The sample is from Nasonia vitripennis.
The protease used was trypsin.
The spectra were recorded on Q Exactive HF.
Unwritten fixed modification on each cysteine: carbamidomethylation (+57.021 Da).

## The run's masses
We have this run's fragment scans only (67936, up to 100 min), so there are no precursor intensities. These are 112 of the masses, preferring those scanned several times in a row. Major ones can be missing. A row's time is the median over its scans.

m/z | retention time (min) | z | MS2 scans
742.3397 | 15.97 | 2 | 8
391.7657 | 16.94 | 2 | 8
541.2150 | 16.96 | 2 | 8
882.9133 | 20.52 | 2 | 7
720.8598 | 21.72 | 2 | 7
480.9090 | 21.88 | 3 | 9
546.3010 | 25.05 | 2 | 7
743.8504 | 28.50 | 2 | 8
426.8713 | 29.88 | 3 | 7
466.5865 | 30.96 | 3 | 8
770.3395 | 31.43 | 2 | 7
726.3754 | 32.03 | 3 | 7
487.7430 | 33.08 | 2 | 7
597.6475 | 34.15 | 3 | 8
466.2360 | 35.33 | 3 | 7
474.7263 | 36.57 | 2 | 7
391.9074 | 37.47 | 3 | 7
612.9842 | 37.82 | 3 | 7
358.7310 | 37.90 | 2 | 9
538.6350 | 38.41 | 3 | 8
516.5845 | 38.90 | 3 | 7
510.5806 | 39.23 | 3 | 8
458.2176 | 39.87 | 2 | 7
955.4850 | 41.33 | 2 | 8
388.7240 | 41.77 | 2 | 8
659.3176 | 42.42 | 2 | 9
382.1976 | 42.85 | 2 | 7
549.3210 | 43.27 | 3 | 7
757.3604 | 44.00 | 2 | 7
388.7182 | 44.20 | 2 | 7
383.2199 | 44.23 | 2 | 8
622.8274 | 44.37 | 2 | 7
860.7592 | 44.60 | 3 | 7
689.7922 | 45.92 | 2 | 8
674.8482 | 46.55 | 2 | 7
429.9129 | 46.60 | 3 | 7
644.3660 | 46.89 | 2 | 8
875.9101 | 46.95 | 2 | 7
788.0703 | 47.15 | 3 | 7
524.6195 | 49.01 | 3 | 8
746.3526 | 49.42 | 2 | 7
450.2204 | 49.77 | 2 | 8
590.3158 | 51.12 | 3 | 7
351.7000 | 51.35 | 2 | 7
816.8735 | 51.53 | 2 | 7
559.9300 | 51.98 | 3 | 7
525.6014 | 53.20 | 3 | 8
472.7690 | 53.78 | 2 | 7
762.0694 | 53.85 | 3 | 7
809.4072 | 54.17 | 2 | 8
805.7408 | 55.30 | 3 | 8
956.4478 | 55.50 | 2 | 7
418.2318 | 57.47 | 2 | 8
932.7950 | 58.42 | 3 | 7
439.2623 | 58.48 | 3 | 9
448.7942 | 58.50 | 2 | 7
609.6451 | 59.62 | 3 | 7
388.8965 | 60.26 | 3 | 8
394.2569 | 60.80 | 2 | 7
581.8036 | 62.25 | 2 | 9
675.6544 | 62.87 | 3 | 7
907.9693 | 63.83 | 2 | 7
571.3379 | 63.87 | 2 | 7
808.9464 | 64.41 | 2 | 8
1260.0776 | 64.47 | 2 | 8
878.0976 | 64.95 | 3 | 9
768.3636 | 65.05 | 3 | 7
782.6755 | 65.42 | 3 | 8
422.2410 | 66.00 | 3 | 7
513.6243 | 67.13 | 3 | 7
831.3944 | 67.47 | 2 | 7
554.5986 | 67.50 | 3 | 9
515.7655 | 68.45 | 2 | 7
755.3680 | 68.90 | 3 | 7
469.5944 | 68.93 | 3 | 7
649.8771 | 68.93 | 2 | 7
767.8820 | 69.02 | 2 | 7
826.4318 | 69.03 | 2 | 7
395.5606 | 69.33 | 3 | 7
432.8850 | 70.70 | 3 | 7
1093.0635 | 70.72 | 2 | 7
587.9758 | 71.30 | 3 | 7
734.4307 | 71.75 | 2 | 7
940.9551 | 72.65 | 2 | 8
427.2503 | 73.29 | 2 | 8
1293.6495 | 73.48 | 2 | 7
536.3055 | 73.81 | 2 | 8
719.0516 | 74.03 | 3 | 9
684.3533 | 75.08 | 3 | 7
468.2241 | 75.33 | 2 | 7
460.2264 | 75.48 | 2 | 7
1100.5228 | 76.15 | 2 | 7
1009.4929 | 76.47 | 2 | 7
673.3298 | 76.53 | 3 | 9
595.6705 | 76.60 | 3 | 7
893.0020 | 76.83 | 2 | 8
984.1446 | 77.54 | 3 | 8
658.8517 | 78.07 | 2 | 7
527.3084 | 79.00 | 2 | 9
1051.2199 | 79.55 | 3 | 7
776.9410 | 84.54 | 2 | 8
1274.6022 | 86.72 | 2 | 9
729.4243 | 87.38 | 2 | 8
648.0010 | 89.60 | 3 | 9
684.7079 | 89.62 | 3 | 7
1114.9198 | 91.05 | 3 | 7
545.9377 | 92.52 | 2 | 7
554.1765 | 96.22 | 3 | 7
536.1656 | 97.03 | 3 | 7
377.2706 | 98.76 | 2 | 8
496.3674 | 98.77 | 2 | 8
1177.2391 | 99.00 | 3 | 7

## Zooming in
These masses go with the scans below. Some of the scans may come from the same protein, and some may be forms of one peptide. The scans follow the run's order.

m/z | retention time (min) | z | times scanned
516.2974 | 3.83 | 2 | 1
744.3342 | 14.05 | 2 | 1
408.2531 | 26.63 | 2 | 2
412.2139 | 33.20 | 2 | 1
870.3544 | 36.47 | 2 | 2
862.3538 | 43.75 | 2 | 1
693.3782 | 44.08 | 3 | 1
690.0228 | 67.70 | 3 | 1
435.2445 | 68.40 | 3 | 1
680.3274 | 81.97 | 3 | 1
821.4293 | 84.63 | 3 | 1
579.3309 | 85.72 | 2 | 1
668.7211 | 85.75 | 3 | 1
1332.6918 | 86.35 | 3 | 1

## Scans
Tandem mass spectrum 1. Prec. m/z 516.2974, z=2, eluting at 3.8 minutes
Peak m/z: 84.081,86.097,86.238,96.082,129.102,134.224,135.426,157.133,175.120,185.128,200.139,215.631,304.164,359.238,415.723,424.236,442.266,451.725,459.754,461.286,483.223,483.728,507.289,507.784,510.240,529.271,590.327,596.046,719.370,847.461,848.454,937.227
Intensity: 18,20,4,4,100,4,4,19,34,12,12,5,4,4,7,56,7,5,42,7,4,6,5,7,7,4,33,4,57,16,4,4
Peak identities: 175.120 (y(1) +R); 461.286 (y(4) +ASK); 590.327 (y(5) +E); 719.370 (y(6) +E); 847.461 (y(7) +K); 424.236 (y(7)(2+)); 459.754 (y(8)(2+) +A); 185.128 (b(2) +LA); 442.266 (b(4) +KE); 415.723 (y(7)-NH3(2+)); 157.133 (a(2)); 507.289 (precursor-H2O(2+)); 507.784 (precursor-NH3(2+)); 200.139 (internal AK); 84.081 (immonium K-NH3); 86.097 (immonium L/I)
Call: LAKEEASKR (confidence 99%)
Protein: Serine/arginine repetitive matrix protein 1 (A0A7M7T7H7)

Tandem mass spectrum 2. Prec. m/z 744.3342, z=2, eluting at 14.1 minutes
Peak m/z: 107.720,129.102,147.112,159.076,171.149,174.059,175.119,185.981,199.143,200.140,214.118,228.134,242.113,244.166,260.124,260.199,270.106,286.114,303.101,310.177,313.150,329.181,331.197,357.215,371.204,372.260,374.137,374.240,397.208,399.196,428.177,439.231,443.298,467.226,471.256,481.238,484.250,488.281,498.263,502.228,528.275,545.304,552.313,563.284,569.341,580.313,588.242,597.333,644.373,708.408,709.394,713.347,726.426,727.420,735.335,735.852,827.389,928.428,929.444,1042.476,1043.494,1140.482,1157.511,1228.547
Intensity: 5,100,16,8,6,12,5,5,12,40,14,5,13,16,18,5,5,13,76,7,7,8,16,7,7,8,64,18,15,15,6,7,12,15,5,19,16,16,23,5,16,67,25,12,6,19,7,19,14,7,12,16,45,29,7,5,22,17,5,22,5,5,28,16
Peak identities: 147.112 (y(1) +K); 310.177 (y(2) +Y); 397.208 (y(3) +S); 498.263 (y(4) +T); 713.347 (y(7) +SGA); 827.389 (y(8) +N); 928.428 (y(9) +T); 1042.476 (y(10) +N); 1157.511 (y(11) +D); 1228.547 (y(12) +A); 159.076 (b(2) +TG); 260.124 (b(3) +T); 129.102 (y(1)-H2O); 1140.482 (y(11)-NH3); 242.113 (b(3)-H2O); 313.150 (b(4)-H2O); 428.177 (b(5)-H2O); 735.335 (precursor-H2O(2+))
Call: TGTADNTNSGATSYK (confidence 99%)
Protein: Furrowed (A0A7M7HCA1)

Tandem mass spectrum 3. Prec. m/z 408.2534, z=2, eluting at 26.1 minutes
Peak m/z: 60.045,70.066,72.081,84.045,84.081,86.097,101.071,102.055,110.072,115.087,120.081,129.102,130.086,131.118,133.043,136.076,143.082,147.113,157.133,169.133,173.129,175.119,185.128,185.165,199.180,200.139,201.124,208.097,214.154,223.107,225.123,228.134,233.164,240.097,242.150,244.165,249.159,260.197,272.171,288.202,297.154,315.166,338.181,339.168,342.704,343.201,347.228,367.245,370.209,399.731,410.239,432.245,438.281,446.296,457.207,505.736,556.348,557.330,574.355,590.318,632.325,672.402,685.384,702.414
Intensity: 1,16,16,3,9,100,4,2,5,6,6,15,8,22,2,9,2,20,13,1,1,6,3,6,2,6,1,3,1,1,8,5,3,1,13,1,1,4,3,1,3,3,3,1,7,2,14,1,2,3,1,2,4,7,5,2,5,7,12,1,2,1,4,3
Peak identities: 147.113 (y(1) +K); 260.197 (y(2) +I); 347.228 (y(3) +S); 446.296 (y(4) +V); 574.355 (y(5) +Q); 702.414 (y(6) +Q); 242.150 (b(2) +LQ); 370.209 (b(3) +Q); 129.102 (y(1)-H2O); 130.086 (y(1)-NH3); 556.348 (y(5)-H2O); 557.330 (y(5)-NH3); 685.384 (y(6)-NH3); 342.704 (y(6)-H2O(2+)); 343.201 (y(6)-NH3(2+)); 225.123 (b(2)-NH3); 214.154 (a(2)); 173.129 (internal SI-CO); 200.139 (internal QV-CO); 201.124 (internal SI); 228.134 (internal QV); 297.154 (internal QVS-H2O); 315.166 (internal QVS); 60.045 (immonium S); 72.081 (immonium V); 84.045 (immonium Q-NH3); 84.081 (immonium K-NH3); 86.097 (immonium L/I); 101.071 (immonium Q)
Call: LQQVSIK (confidence 99%)
Protein: Phenoloxidase-activating factor 2 (100117080, A0A7M6UVZ4)

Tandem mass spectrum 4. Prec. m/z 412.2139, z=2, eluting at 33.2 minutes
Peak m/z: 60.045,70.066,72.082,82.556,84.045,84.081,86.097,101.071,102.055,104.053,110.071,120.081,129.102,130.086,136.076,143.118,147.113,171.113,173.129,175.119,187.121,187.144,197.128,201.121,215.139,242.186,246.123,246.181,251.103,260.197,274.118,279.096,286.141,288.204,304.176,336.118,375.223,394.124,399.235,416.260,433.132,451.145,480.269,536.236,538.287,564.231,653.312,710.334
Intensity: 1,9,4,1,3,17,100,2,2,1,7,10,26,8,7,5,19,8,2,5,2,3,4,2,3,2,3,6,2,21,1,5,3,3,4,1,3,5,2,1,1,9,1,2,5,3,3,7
Peak identities: 147.113 (y(1) +K); 260.197 (y(2) +I); 375.223 (y(3) +D); 538.287 (y(4) +Y); 653.312 (y(5) +D); 710.334 (y(6) +G); 171.113 (b(2) +LG); 286.141 (b(3) +D); 564.231 (b(5) +YD); 129.102 (y(1)-H2O); 130.086 (y(1)-NH3); 242.186 (y(2)-H2O); 143.118 (a(2)); 536.236 (a(5)); 251.103 (internal DY-CO); 279.096 (internal DY); 336.118 (internal GDY); 394.124 (internal DYD); 451.145 (internal GDYD); 84.081 (immonium K-NH3); 86.097 (immonium L/I); 136.076 (immonium Y)
Call: LGDYDIK (confidence 99%)
Protein: Phenoloxidase-activating factor 2 (100117080, A0A7M6UVZ4)

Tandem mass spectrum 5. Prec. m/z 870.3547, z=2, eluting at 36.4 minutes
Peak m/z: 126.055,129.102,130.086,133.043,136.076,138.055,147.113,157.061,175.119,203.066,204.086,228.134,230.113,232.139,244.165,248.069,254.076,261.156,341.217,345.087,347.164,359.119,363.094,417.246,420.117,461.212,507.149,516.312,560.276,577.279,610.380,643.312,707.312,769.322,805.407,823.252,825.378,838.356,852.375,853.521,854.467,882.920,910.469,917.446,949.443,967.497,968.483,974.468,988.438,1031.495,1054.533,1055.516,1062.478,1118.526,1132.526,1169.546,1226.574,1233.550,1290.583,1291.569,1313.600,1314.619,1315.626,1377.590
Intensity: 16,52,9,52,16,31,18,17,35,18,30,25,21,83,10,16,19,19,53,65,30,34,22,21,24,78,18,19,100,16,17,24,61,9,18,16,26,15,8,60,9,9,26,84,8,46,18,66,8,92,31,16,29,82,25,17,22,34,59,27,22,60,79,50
Peak identities: 175.119 (y(1) +R); 232.139 (y(2) +G); 347.164 (y(3) +D); 461.212 (y(4) +N); 560.276 (y(5) +V); 707.312 (y(6) +M(ox)); 917.446 (y(8) +PL); 974.468 (y(9) +G); 1031.495 (y(10) +G); 1118.526 (y(11) +S); 1233.550 (y(12) +D); 1290.583 (y(13) +G); 1377.590 (y(14) +S); 769.322 (y(15)(2+) +C); 203.066 (b(2) +DS); 363.094 (b(3) +C); 507.149 (b(5) +SG); 823.252 (b(9)); 643.312 (y(6)-CH4SO); 910.469 (y(9)-CH4SO); 967.497 (y(10)-CH4SO); 1169.546 (y(12)-CH4SO); 1226.574 (y(13)-CH4SO); 1313.600 (y(14)-CH4SO); 345.087 (b(3)-H2O); 838.356 (precursor-CH4SO(2+)); 248.069 (internal SC); 420.117 (internal CSGD); 133.043 (immonium C(cam))
Call: DSCSGDSGGPLM(ox)VNDGR (confidence 99%)
Protein: Phenoloxidase-activating factor 2 (100117080, A0A7M6UVZ4)

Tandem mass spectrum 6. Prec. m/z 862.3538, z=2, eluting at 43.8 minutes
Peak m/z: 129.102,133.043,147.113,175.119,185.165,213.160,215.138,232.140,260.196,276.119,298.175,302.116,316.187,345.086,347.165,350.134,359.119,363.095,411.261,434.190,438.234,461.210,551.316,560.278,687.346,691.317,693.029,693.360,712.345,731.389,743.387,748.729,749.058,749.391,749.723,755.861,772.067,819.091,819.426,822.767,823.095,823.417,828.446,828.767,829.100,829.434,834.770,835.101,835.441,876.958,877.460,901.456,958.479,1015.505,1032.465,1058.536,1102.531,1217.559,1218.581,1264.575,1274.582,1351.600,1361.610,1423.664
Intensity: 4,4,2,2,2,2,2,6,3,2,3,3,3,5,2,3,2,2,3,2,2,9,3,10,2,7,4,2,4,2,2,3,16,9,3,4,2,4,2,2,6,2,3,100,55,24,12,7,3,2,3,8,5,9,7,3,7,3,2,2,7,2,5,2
Compared with scan 5, the neutral mass is about 16.00 Da lighter. Shared peaks include scan 5's b(3), y(1), y(2), y(3), y(4) and y(5). Shifted by that mass: scan 5's y(6) to 691.317, y(8) to 901.456, y(9) to 958.479, y(10) to 1015.505, y(11) to 1102.531.
Peak identities: 175.119 (y(1) +R); 232.140 (y(2) +G); 347.165 (y(3) +D); 461.210 (y(4) +N); 560.278 (y(5) +V); 691.317 (y(6) +M); 901.456 (y(8) +PL); 958.479 (y(9) +G); 1015.505 (y(10) +G); 1102.531 (y(11) +S); 1217.559 (y(12) +D); 1274.582 (y(13) +G); 1361.610 (y(14) +S); 363.095 (b(3) +DSC); 345.086 (b(3)-H2O); 133.043 (immonium C(cam))
Call: DSCSGDSGGPLMVNDGR (confidence 99%)
Protein: Phenoloxidase-activating factor 2 (100117080, A0A7M6UVZ4)

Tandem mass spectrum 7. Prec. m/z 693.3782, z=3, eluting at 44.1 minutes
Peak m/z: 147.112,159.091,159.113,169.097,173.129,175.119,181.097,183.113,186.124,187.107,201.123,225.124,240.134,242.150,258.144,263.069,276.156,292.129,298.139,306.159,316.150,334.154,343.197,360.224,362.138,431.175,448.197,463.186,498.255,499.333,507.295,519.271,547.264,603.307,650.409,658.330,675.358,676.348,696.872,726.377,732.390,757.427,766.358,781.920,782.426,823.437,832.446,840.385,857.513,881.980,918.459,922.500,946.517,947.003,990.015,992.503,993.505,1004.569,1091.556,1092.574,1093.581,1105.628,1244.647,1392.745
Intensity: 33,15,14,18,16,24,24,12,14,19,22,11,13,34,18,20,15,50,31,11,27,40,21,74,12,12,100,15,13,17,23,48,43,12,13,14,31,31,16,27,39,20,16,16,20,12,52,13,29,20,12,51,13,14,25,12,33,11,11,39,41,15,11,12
Peak identities: 147.112 (y(1) +K); 276.156 (y(2) +E); 519.271 (y(4) +KD); 857.513 (y(7) +PLK); 1004.569 (y(8) +F); 1105.628 (y(9) +T); 1392.745 (y(12) +SAE); 696.872 (y(12)(2+)); 732.390 (y(13)(2+) +A); 781.920 (y(14)(2+) +V); 832.446 (y(15)(2+) +T); 881.980 (y(16)(2+) +V); 946.517 (y(17)(2+) +E); 990.015 (y(18)(2+) +S); 187.107 (b(2) +VS); 316.150 (b(3) +E); 258.144 (y(2)-H2O); 823.437 (y(15)-H2O(2+)); 169.097 (b(2)-H2O); 298.139 (b(3)-H2O); 498.255 (b(5)-H2O); 159.113 (a(2)); 782.426 (y(14)(2+) M+1)
Call: VSEVTVASAETFPLKKDEK (confidence 90%)
Protein: Serine/arginine repetitive matrix protein 1 (A0A7M7T7H7)

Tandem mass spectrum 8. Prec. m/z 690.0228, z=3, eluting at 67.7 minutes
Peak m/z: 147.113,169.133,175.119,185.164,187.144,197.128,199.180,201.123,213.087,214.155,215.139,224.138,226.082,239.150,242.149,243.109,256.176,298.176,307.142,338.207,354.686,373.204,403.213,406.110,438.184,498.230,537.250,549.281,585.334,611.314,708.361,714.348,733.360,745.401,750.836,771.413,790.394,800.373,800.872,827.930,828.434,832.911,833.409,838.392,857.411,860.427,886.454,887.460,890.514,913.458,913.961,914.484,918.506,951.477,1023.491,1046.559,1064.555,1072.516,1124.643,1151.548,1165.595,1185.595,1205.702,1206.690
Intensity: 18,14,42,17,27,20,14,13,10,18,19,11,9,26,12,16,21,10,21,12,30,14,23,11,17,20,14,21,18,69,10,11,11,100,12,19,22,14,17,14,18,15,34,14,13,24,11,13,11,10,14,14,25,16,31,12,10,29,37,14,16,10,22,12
Peak identities: 147.113 (y(1) +K); 307.142 (y(2) +C); 438.184 (y(3) +M); 537.250 (y(4) +V); 790.394 (y(7) +GPV); 750.836 (y(13)(2+)); 800.373 (y(14)(2+) +V); 913.458 (y(16)(2+) +IL); 242.149 (b(2) +QL); 886.454 (y(8)-NH3); 224.138 (b(2)-H2O); 338.207 (b(3)-NH3); 214.155 (a(2)); 800.872 (y(14)(2+) M+1); 887.460 (y(8)-NH3 M+1); 913.961 (y(16)(2+) M+1)
Call: QLILVGDHCQLGPVVMCK isolated at M+1 (confidence 90%)

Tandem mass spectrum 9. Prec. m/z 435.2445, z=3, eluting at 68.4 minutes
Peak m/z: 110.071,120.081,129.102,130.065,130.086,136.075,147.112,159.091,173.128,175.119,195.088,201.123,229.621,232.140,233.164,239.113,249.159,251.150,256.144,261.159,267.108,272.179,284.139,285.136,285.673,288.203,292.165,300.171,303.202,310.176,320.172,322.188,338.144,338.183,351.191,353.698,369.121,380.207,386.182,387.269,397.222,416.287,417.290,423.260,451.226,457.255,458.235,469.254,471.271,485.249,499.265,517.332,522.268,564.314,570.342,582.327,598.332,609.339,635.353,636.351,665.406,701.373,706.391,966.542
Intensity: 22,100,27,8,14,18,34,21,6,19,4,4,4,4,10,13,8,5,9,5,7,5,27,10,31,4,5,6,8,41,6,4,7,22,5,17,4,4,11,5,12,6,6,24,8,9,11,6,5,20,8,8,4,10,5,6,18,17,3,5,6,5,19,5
Peak identities: 147.112 (y(1) +K); 310.176 (y(2) +Y); 423.260 (y(3) +I); 609.339 (y(4) +W); 706.391 (y(5) +P); 353.698 (y(5)(2+)); 966.542 (y(7) +FL); 201.123 (b(2) +VT); 338.183 (b(3) +H); 485.249 (b(4) +F); 598.332 (b(5) +L); 129.102 (y(1)-H2O); 130.086 (y(1)-NH3); 292.165 (y(2)-H2O); 320.172 (b(3)-H2O); 173.128 (a(2)); 457.255 (a(4)); 570.342 (a(5)); 233.164 (internal FL-CO); 239.113 (internal TH); 256.144 (internal PW-CO); 261.159 (internal FL); 284.139 (internal PW); 285.136 (internal HF); 300.171 (internal WI); 386.182 (internal THF); 397.222 (internal LPW); 499.265 (internal THFL); 110.071 (immonium H); 120.081 (immonium F); 136.075 (immonium Y); 159.091 (immonium W)
Call: VTHFLPWIYK (confidence 99%)
Protein: Phenoloxidase-activating factor 2 (100117080, A0A7M6UVZ4)

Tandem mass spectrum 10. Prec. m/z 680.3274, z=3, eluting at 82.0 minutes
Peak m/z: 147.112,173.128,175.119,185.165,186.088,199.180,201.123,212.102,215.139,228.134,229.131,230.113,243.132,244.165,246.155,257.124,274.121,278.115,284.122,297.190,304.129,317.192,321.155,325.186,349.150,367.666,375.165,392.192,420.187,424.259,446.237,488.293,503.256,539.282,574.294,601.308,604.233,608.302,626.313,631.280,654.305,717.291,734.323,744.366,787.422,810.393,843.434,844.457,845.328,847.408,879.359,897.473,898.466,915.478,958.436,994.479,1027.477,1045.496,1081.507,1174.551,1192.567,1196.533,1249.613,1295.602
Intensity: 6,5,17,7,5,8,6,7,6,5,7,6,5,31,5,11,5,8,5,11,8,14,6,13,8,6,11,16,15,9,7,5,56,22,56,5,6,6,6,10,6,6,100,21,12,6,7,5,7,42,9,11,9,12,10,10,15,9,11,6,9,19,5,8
Peak identities: 175.119 (y(1) +R); 246.155 (y(2) +A); 317.192 (y(3) +A); 446.237 (y(4) +E); 503.256 (y(5) +G); 574.294 (y(6) +A); 734.323 (y(7) +C); 367.666 (y(7)(2+)); 847.408 (y(8) +L); 994.479 (y(9) +F); 1081.507 (y(10) +S); 1196.533 (y(11) +D); 1295.602 (y(12) +V); 810.393 (y(16)(2+)); 278.115 (b(3) +YGG); 349.150 (b(4) +A); 420.187 (b(5) +A); 631.280 (b(8) +PGG); 744.366 (b(9) +I); 843.434 (b(10) +V); 1045.496 (b(12) +DS); 1192.567 (b(13) +F); 229.131 (y(2)-NH3); 717.291 (y(7)-NH3); 1027.477 (b(12)-H2O); 1174.551 (b(13)-H2O); 321.155 (a(4)); 392.192 (a(5)); 186.088 (internal GGA); 212.102 (internal PGG); 228.134 (internal GGI); 257.124 (internal GGAA); 274.121 (internal LC); 325.186 (internal PGGI); 539.282 (internal PGGIVD)
Call: YGGAAPGGIVDSFLCAGEAAR (confidence 99%)
Protein: Phenoloxidase-activating factor 2 (100117080, A0A7M6UVZ4)

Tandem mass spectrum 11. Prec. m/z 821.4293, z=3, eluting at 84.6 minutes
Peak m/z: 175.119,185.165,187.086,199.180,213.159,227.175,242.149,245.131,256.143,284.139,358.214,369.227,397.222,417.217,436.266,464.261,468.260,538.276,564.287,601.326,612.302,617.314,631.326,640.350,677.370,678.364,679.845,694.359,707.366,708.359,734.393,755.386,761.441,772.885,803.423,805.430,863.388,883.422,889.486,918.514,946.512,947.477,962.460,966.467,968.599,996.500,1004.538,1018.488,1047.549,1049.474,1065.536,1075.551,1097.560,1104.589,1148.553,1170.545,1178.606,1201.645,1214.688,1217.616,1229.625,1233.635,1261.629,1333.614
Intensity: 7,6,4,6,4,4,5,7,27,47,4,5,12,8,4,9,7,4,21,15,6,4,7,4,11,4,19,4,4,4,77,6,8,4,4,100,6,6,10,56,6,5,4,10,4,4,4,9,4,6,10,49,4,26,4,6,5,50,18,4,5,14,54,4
Peak identities: 175.119 (y(1) +R); 417.217 (y(4) +NAG); 564.287 (y(5) +F); 677.370 (y(6) +L); 734.393 (y(7) +G); 805.430 (y(8) +A); 918.514 (y(9) +I); 1104.589 (y(10) +W); 1201.645 (y(11) +P); 601.326 (y(11)(2+)); 213.159 (b(2) +IV); 464.261 (b(5) +GGH); 889.486 (b(9)); 946.512 (b(10) +G); 1075.551 (b(11) +E); 538.276 (b(11)(2+)); 1261.629 (b(12) +W); 679.845 (b(13)(2+) +P); 772.885 (b(14)(2+) +W); 185.165 (a(2)); 436.266 (a(5)); 1047.549 (a(11)); 1233.635 (a(12)); 242.149 (internal IAG); 256.143 (internal WP-CO); 284.139 (internal WP); 397.222 (internal PWI); 468.260 (internal PWIA)
Call: IVGGHPTVQGEWPWIAGLFNAGR (confidence 99%)
Protein: Phenoloxidase-activating factor 2 (100117080, A0A7M6UVZ4)

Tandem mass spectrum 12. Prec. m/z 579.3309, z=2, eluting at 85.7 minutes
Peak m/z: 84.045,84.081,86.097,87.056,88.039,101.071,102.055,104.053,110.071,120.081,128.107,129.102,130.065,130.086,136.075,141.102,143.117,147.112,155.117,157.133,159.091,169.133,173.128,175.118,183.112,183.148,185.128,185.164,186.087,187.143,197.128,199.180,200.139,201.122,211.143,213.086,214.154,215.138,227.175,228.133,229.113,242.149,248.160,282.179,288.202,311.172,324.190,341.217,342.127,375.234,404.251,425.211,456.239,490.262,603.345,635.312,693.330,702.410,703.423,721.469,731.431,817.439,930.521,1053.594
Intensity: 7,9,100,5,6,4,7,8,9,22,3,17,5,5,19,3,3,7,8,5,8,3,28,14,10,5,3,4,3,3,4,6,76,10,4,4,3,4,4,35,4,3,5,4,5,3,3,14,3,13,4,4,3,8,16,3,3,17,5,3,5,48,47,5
Peak identities: 175.118 (y(1) +R); 288.202 (y(2) +I); 375.234 (y(3) +S); 490.262 (y(4) +D); 603.345 (y(5) +I); 702.410 (y(6) +V); 817.439 (y(7) +D); 930.521 (y(8) +L); 228.133 (b(2) +NL); 341.217 (b(3) +L); 456.239 (b(4) +D); 324.190 (b(3)-NH3); 87.056 (a(1)); 200.139 (a(2)); 173.128 (internal SI-CO); 183.112 (internal SI-H2O); 199.180 (internal LL-CO); 201.122 (internal SI); 227.175 (internal LL); 86.097 (immonium L/I); 88.039 (immonium D)
Call: NLLDVIDSIR (confidence 99%)
Protein: non-specific protein-tyrosine kinase (A0A7M7QG07)

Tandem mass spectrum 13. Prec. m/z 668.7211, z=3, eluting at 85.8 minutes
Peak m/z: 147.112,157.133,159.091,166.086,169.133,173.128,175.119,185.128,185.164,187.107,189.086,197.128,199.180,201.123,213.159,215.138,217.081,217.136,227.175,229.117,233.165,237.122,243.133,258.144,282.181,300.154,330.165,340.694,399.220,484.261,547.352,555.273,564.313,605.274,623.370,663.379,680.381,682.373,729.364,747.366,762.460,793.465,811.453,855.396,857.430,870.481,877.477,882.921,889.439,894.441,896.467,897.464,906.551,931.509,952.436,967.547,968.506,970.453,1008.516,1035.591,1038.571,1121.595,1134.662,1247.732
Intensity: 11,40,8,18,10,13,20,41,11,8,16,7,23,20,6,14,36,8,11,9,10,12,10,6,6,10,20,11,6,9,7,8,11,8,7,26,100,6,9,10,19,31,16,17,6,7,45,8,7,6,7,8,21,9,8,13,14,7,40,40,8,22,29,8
Peak identities: 175.119 (y(1) +R); 484.261 (y(4) +TAH); 680.381 (y(6) +PV); 340.694 (y(6)(2+)); 793.465 (y(7) +L); 906.551 (y(8) +I); 1035.591 (y(9) +E); 1134.662 (y(10) +V); 1247.732 (y(11) +L); 185.128 (b(2) +AL); 157.133 (a(2)); 300.154 (internal DAL); 399.220 (internal VDAL)
Call: ALLSSVDALVEILPVTAHR (confidence 99%)
Protein: non-specific protein-tyrosine kinase (A0A7M7QG07)
Apparently also in the isolation window: TGVTGPYAFAAGVSTYLLSK/3 at m/z 668.35, with 147.112 (y(1)); 258.144 (b(3)); 623.370 (y(5)); 747.366 (b(8)); 811.453 (y(7)); 967.547 (y(9))

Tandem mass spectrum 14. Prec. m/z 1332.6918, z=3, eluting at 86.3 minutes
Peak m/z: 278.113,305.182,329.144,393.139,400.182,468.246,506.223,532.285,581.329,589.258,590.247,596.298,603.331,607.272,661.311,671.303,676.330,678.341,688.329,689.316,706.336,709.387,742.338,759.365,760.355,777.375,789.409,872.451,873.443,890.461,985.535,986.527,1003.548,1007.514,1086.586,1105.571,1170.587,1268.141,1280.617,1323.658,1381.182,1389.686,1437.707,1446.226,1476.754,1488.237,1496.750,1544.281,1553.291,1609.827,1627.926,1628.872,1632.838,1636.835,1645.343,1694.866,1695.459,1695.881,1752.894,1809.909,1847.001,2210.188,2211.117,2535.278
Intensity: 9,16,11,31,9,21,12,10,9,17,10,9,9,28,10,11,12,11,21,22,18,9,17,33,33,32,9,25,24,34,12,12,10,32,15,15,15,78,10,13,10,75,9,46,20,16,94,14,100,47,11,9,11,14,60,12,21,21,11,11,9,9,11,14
Peak identities: 305.182 (y(3) +TGK); 468.246 (y(4) +Y); 581.329 (y(5) +L); 1007.514 (y(10)); 1280.617 (y(12) +CL); 1476.754 (y(14) +PV); 1632.838 (y(15) +R); 1847.001 (y(17) +TI); 1105.571 (y(20)(2+) +FSE); 2535.278 (y(23) +PVE); 1268.141 (y(23)(2+)); 1389.686 (y(25)(2+) +NE); 1446.226 (y(26)(2+) +L); 1496.750 (y(27)(2+) +T); 1553.291 (y(28)(2+) +L); 1609.827 (y(29)(2+) +I); 1645.343 (y(30)(2+) +A); 1694.866 (y(31)(2+) +V); 607.272 (b(5)); 706.336 (b(6) +V); 777.375 (b(7) +A); 890.461 (b(8) +I); 1003.548 (b(9) +L); 678.341 (y(6)-NH3); 1323.658 (y(24)-H2O(2+)); 1381.182 (y(25)-NH3(2+)); 1437.707 (y(26)-NH3(2+)); 1488.237 (y(27)-NH3(2+)); 1544.281 (y(28)-H2O(2+)); 1636.835 (y(30)-NH3(2+)); 589.258 (b(5)-H2O); 590.247 (b(5)-NH3); 688.329 (b(6)-H2O); 689.316 (b(6)-NH3); 759.365 (b(7)-H2O); 760.355 (b(7)-NH3); 872.451 (b(8)-H2O); 873.443 (b(8)-NH3); 985.535 (b(9)-H2O); 986.527 (b(9)-NH3); 1086.586 (b(10)-H2O); 278.113 (internal YN); 329.144 (internal NDV); 393.139 (internal YND); 400.182 (internal NDVA); 506.223 (internal LYND)
Call: TLYNDVAILTLNEPVEFSETIRPVCLPSGANLYTGK isolated at M+1 (confidence 90%)
Protein: Phenoloxidase-activating factor 2 (100117080, A0A7M6UVZ4)

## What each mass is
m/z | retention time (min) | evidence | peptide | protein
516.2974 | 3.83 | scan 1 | LAKEEASKR | Serine/arginine repetitive matrix protein 1 (A0A7M7T7H7)
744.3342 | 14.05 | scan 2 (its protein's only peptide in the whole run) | TGTADNTNSGATSYK | Furrowed (A0A7M7HCA1) (rests on one peptide)
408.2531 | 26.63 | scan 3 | LQQVSIK | Phenoloxidase-activating factor 2 (A0A7M6UVZ4)
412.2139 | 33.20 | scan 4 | LGDYDIK | Phenoloxidase-activating factor 2 (A0A7M6UVZ4)
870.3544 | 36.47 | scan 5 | DSCSGDSGGPLM(ox)VNDGR | Phenoloxidase-activating factor 2 (A0A7M6UVZ4)
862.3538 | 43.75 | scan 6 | DSCSGDSGGPLMVNDGR | Phenoloxidase-activating factor 2 (A0A7M6UVZ4)
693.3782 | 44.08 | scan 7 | VSEVTVASAETFPLKKDEK | Serine/arginine repetitive matrix protein 1 (A0A7M7T7H7)
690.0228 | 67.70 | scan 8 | QLILVGDHCQLGPVVMCK isolated at M+1 | -
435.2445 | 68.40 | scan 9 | VTHFLPWIYK | Phenoloxidase-activating factor 2 (A0A7M6UVZ4)
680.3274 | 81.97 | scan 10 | YGGAAPGGIVDSFLCAGEAAR | Phenoloxidase-activating factor 2 (A0A7M6UVZ4)
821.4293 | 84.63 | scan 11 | IVGGHPTVQGEWPWIAGLFNAGR | Phenoloxidase-activating factor 2 (A0A7M6UVZ4)
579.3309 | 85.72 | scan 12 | NLLDVIDSIR | non-specific protein-tyrosine kinase (A0A7M7QG07)
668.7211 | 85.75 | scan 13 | ALLSSVDALVEILPVTAHR | non-specific protein-tyrosine kinase (A0A7M7QG07)
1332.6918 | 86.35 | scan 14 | TLYNDVAILTLNEPVEFSETIRPVCLPSGANLYTGK isolated at M+1 | Phenoloxidase-activating factor 2 (A0A7M6UVZ4)

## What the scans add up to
- Scans 1 and 7: 2 peptides of Serine/arginine repetitive matrix protein 1 (A0A7M7T7H7). These scans cover residues 897-905 and 982-1000 of its 1343 residues.
- Scans 3, 4, 5, 6, 9, 10, 11 and 14: 7 peptides of Phenoloxidase-activating factor 2 (100117080, A0A7M6UVZ4). These scans cover residues 254-276, 311-317, 342-377, 397-403, 414-451 and 476-485 of its 488 residues.
- Scans 12 and 13: 2 peptides of non-specific protein-tyrosine kinase (A0A7M7QG07). These scans cover residues 1417-1435 and 1487-1496 of its 1672 residues.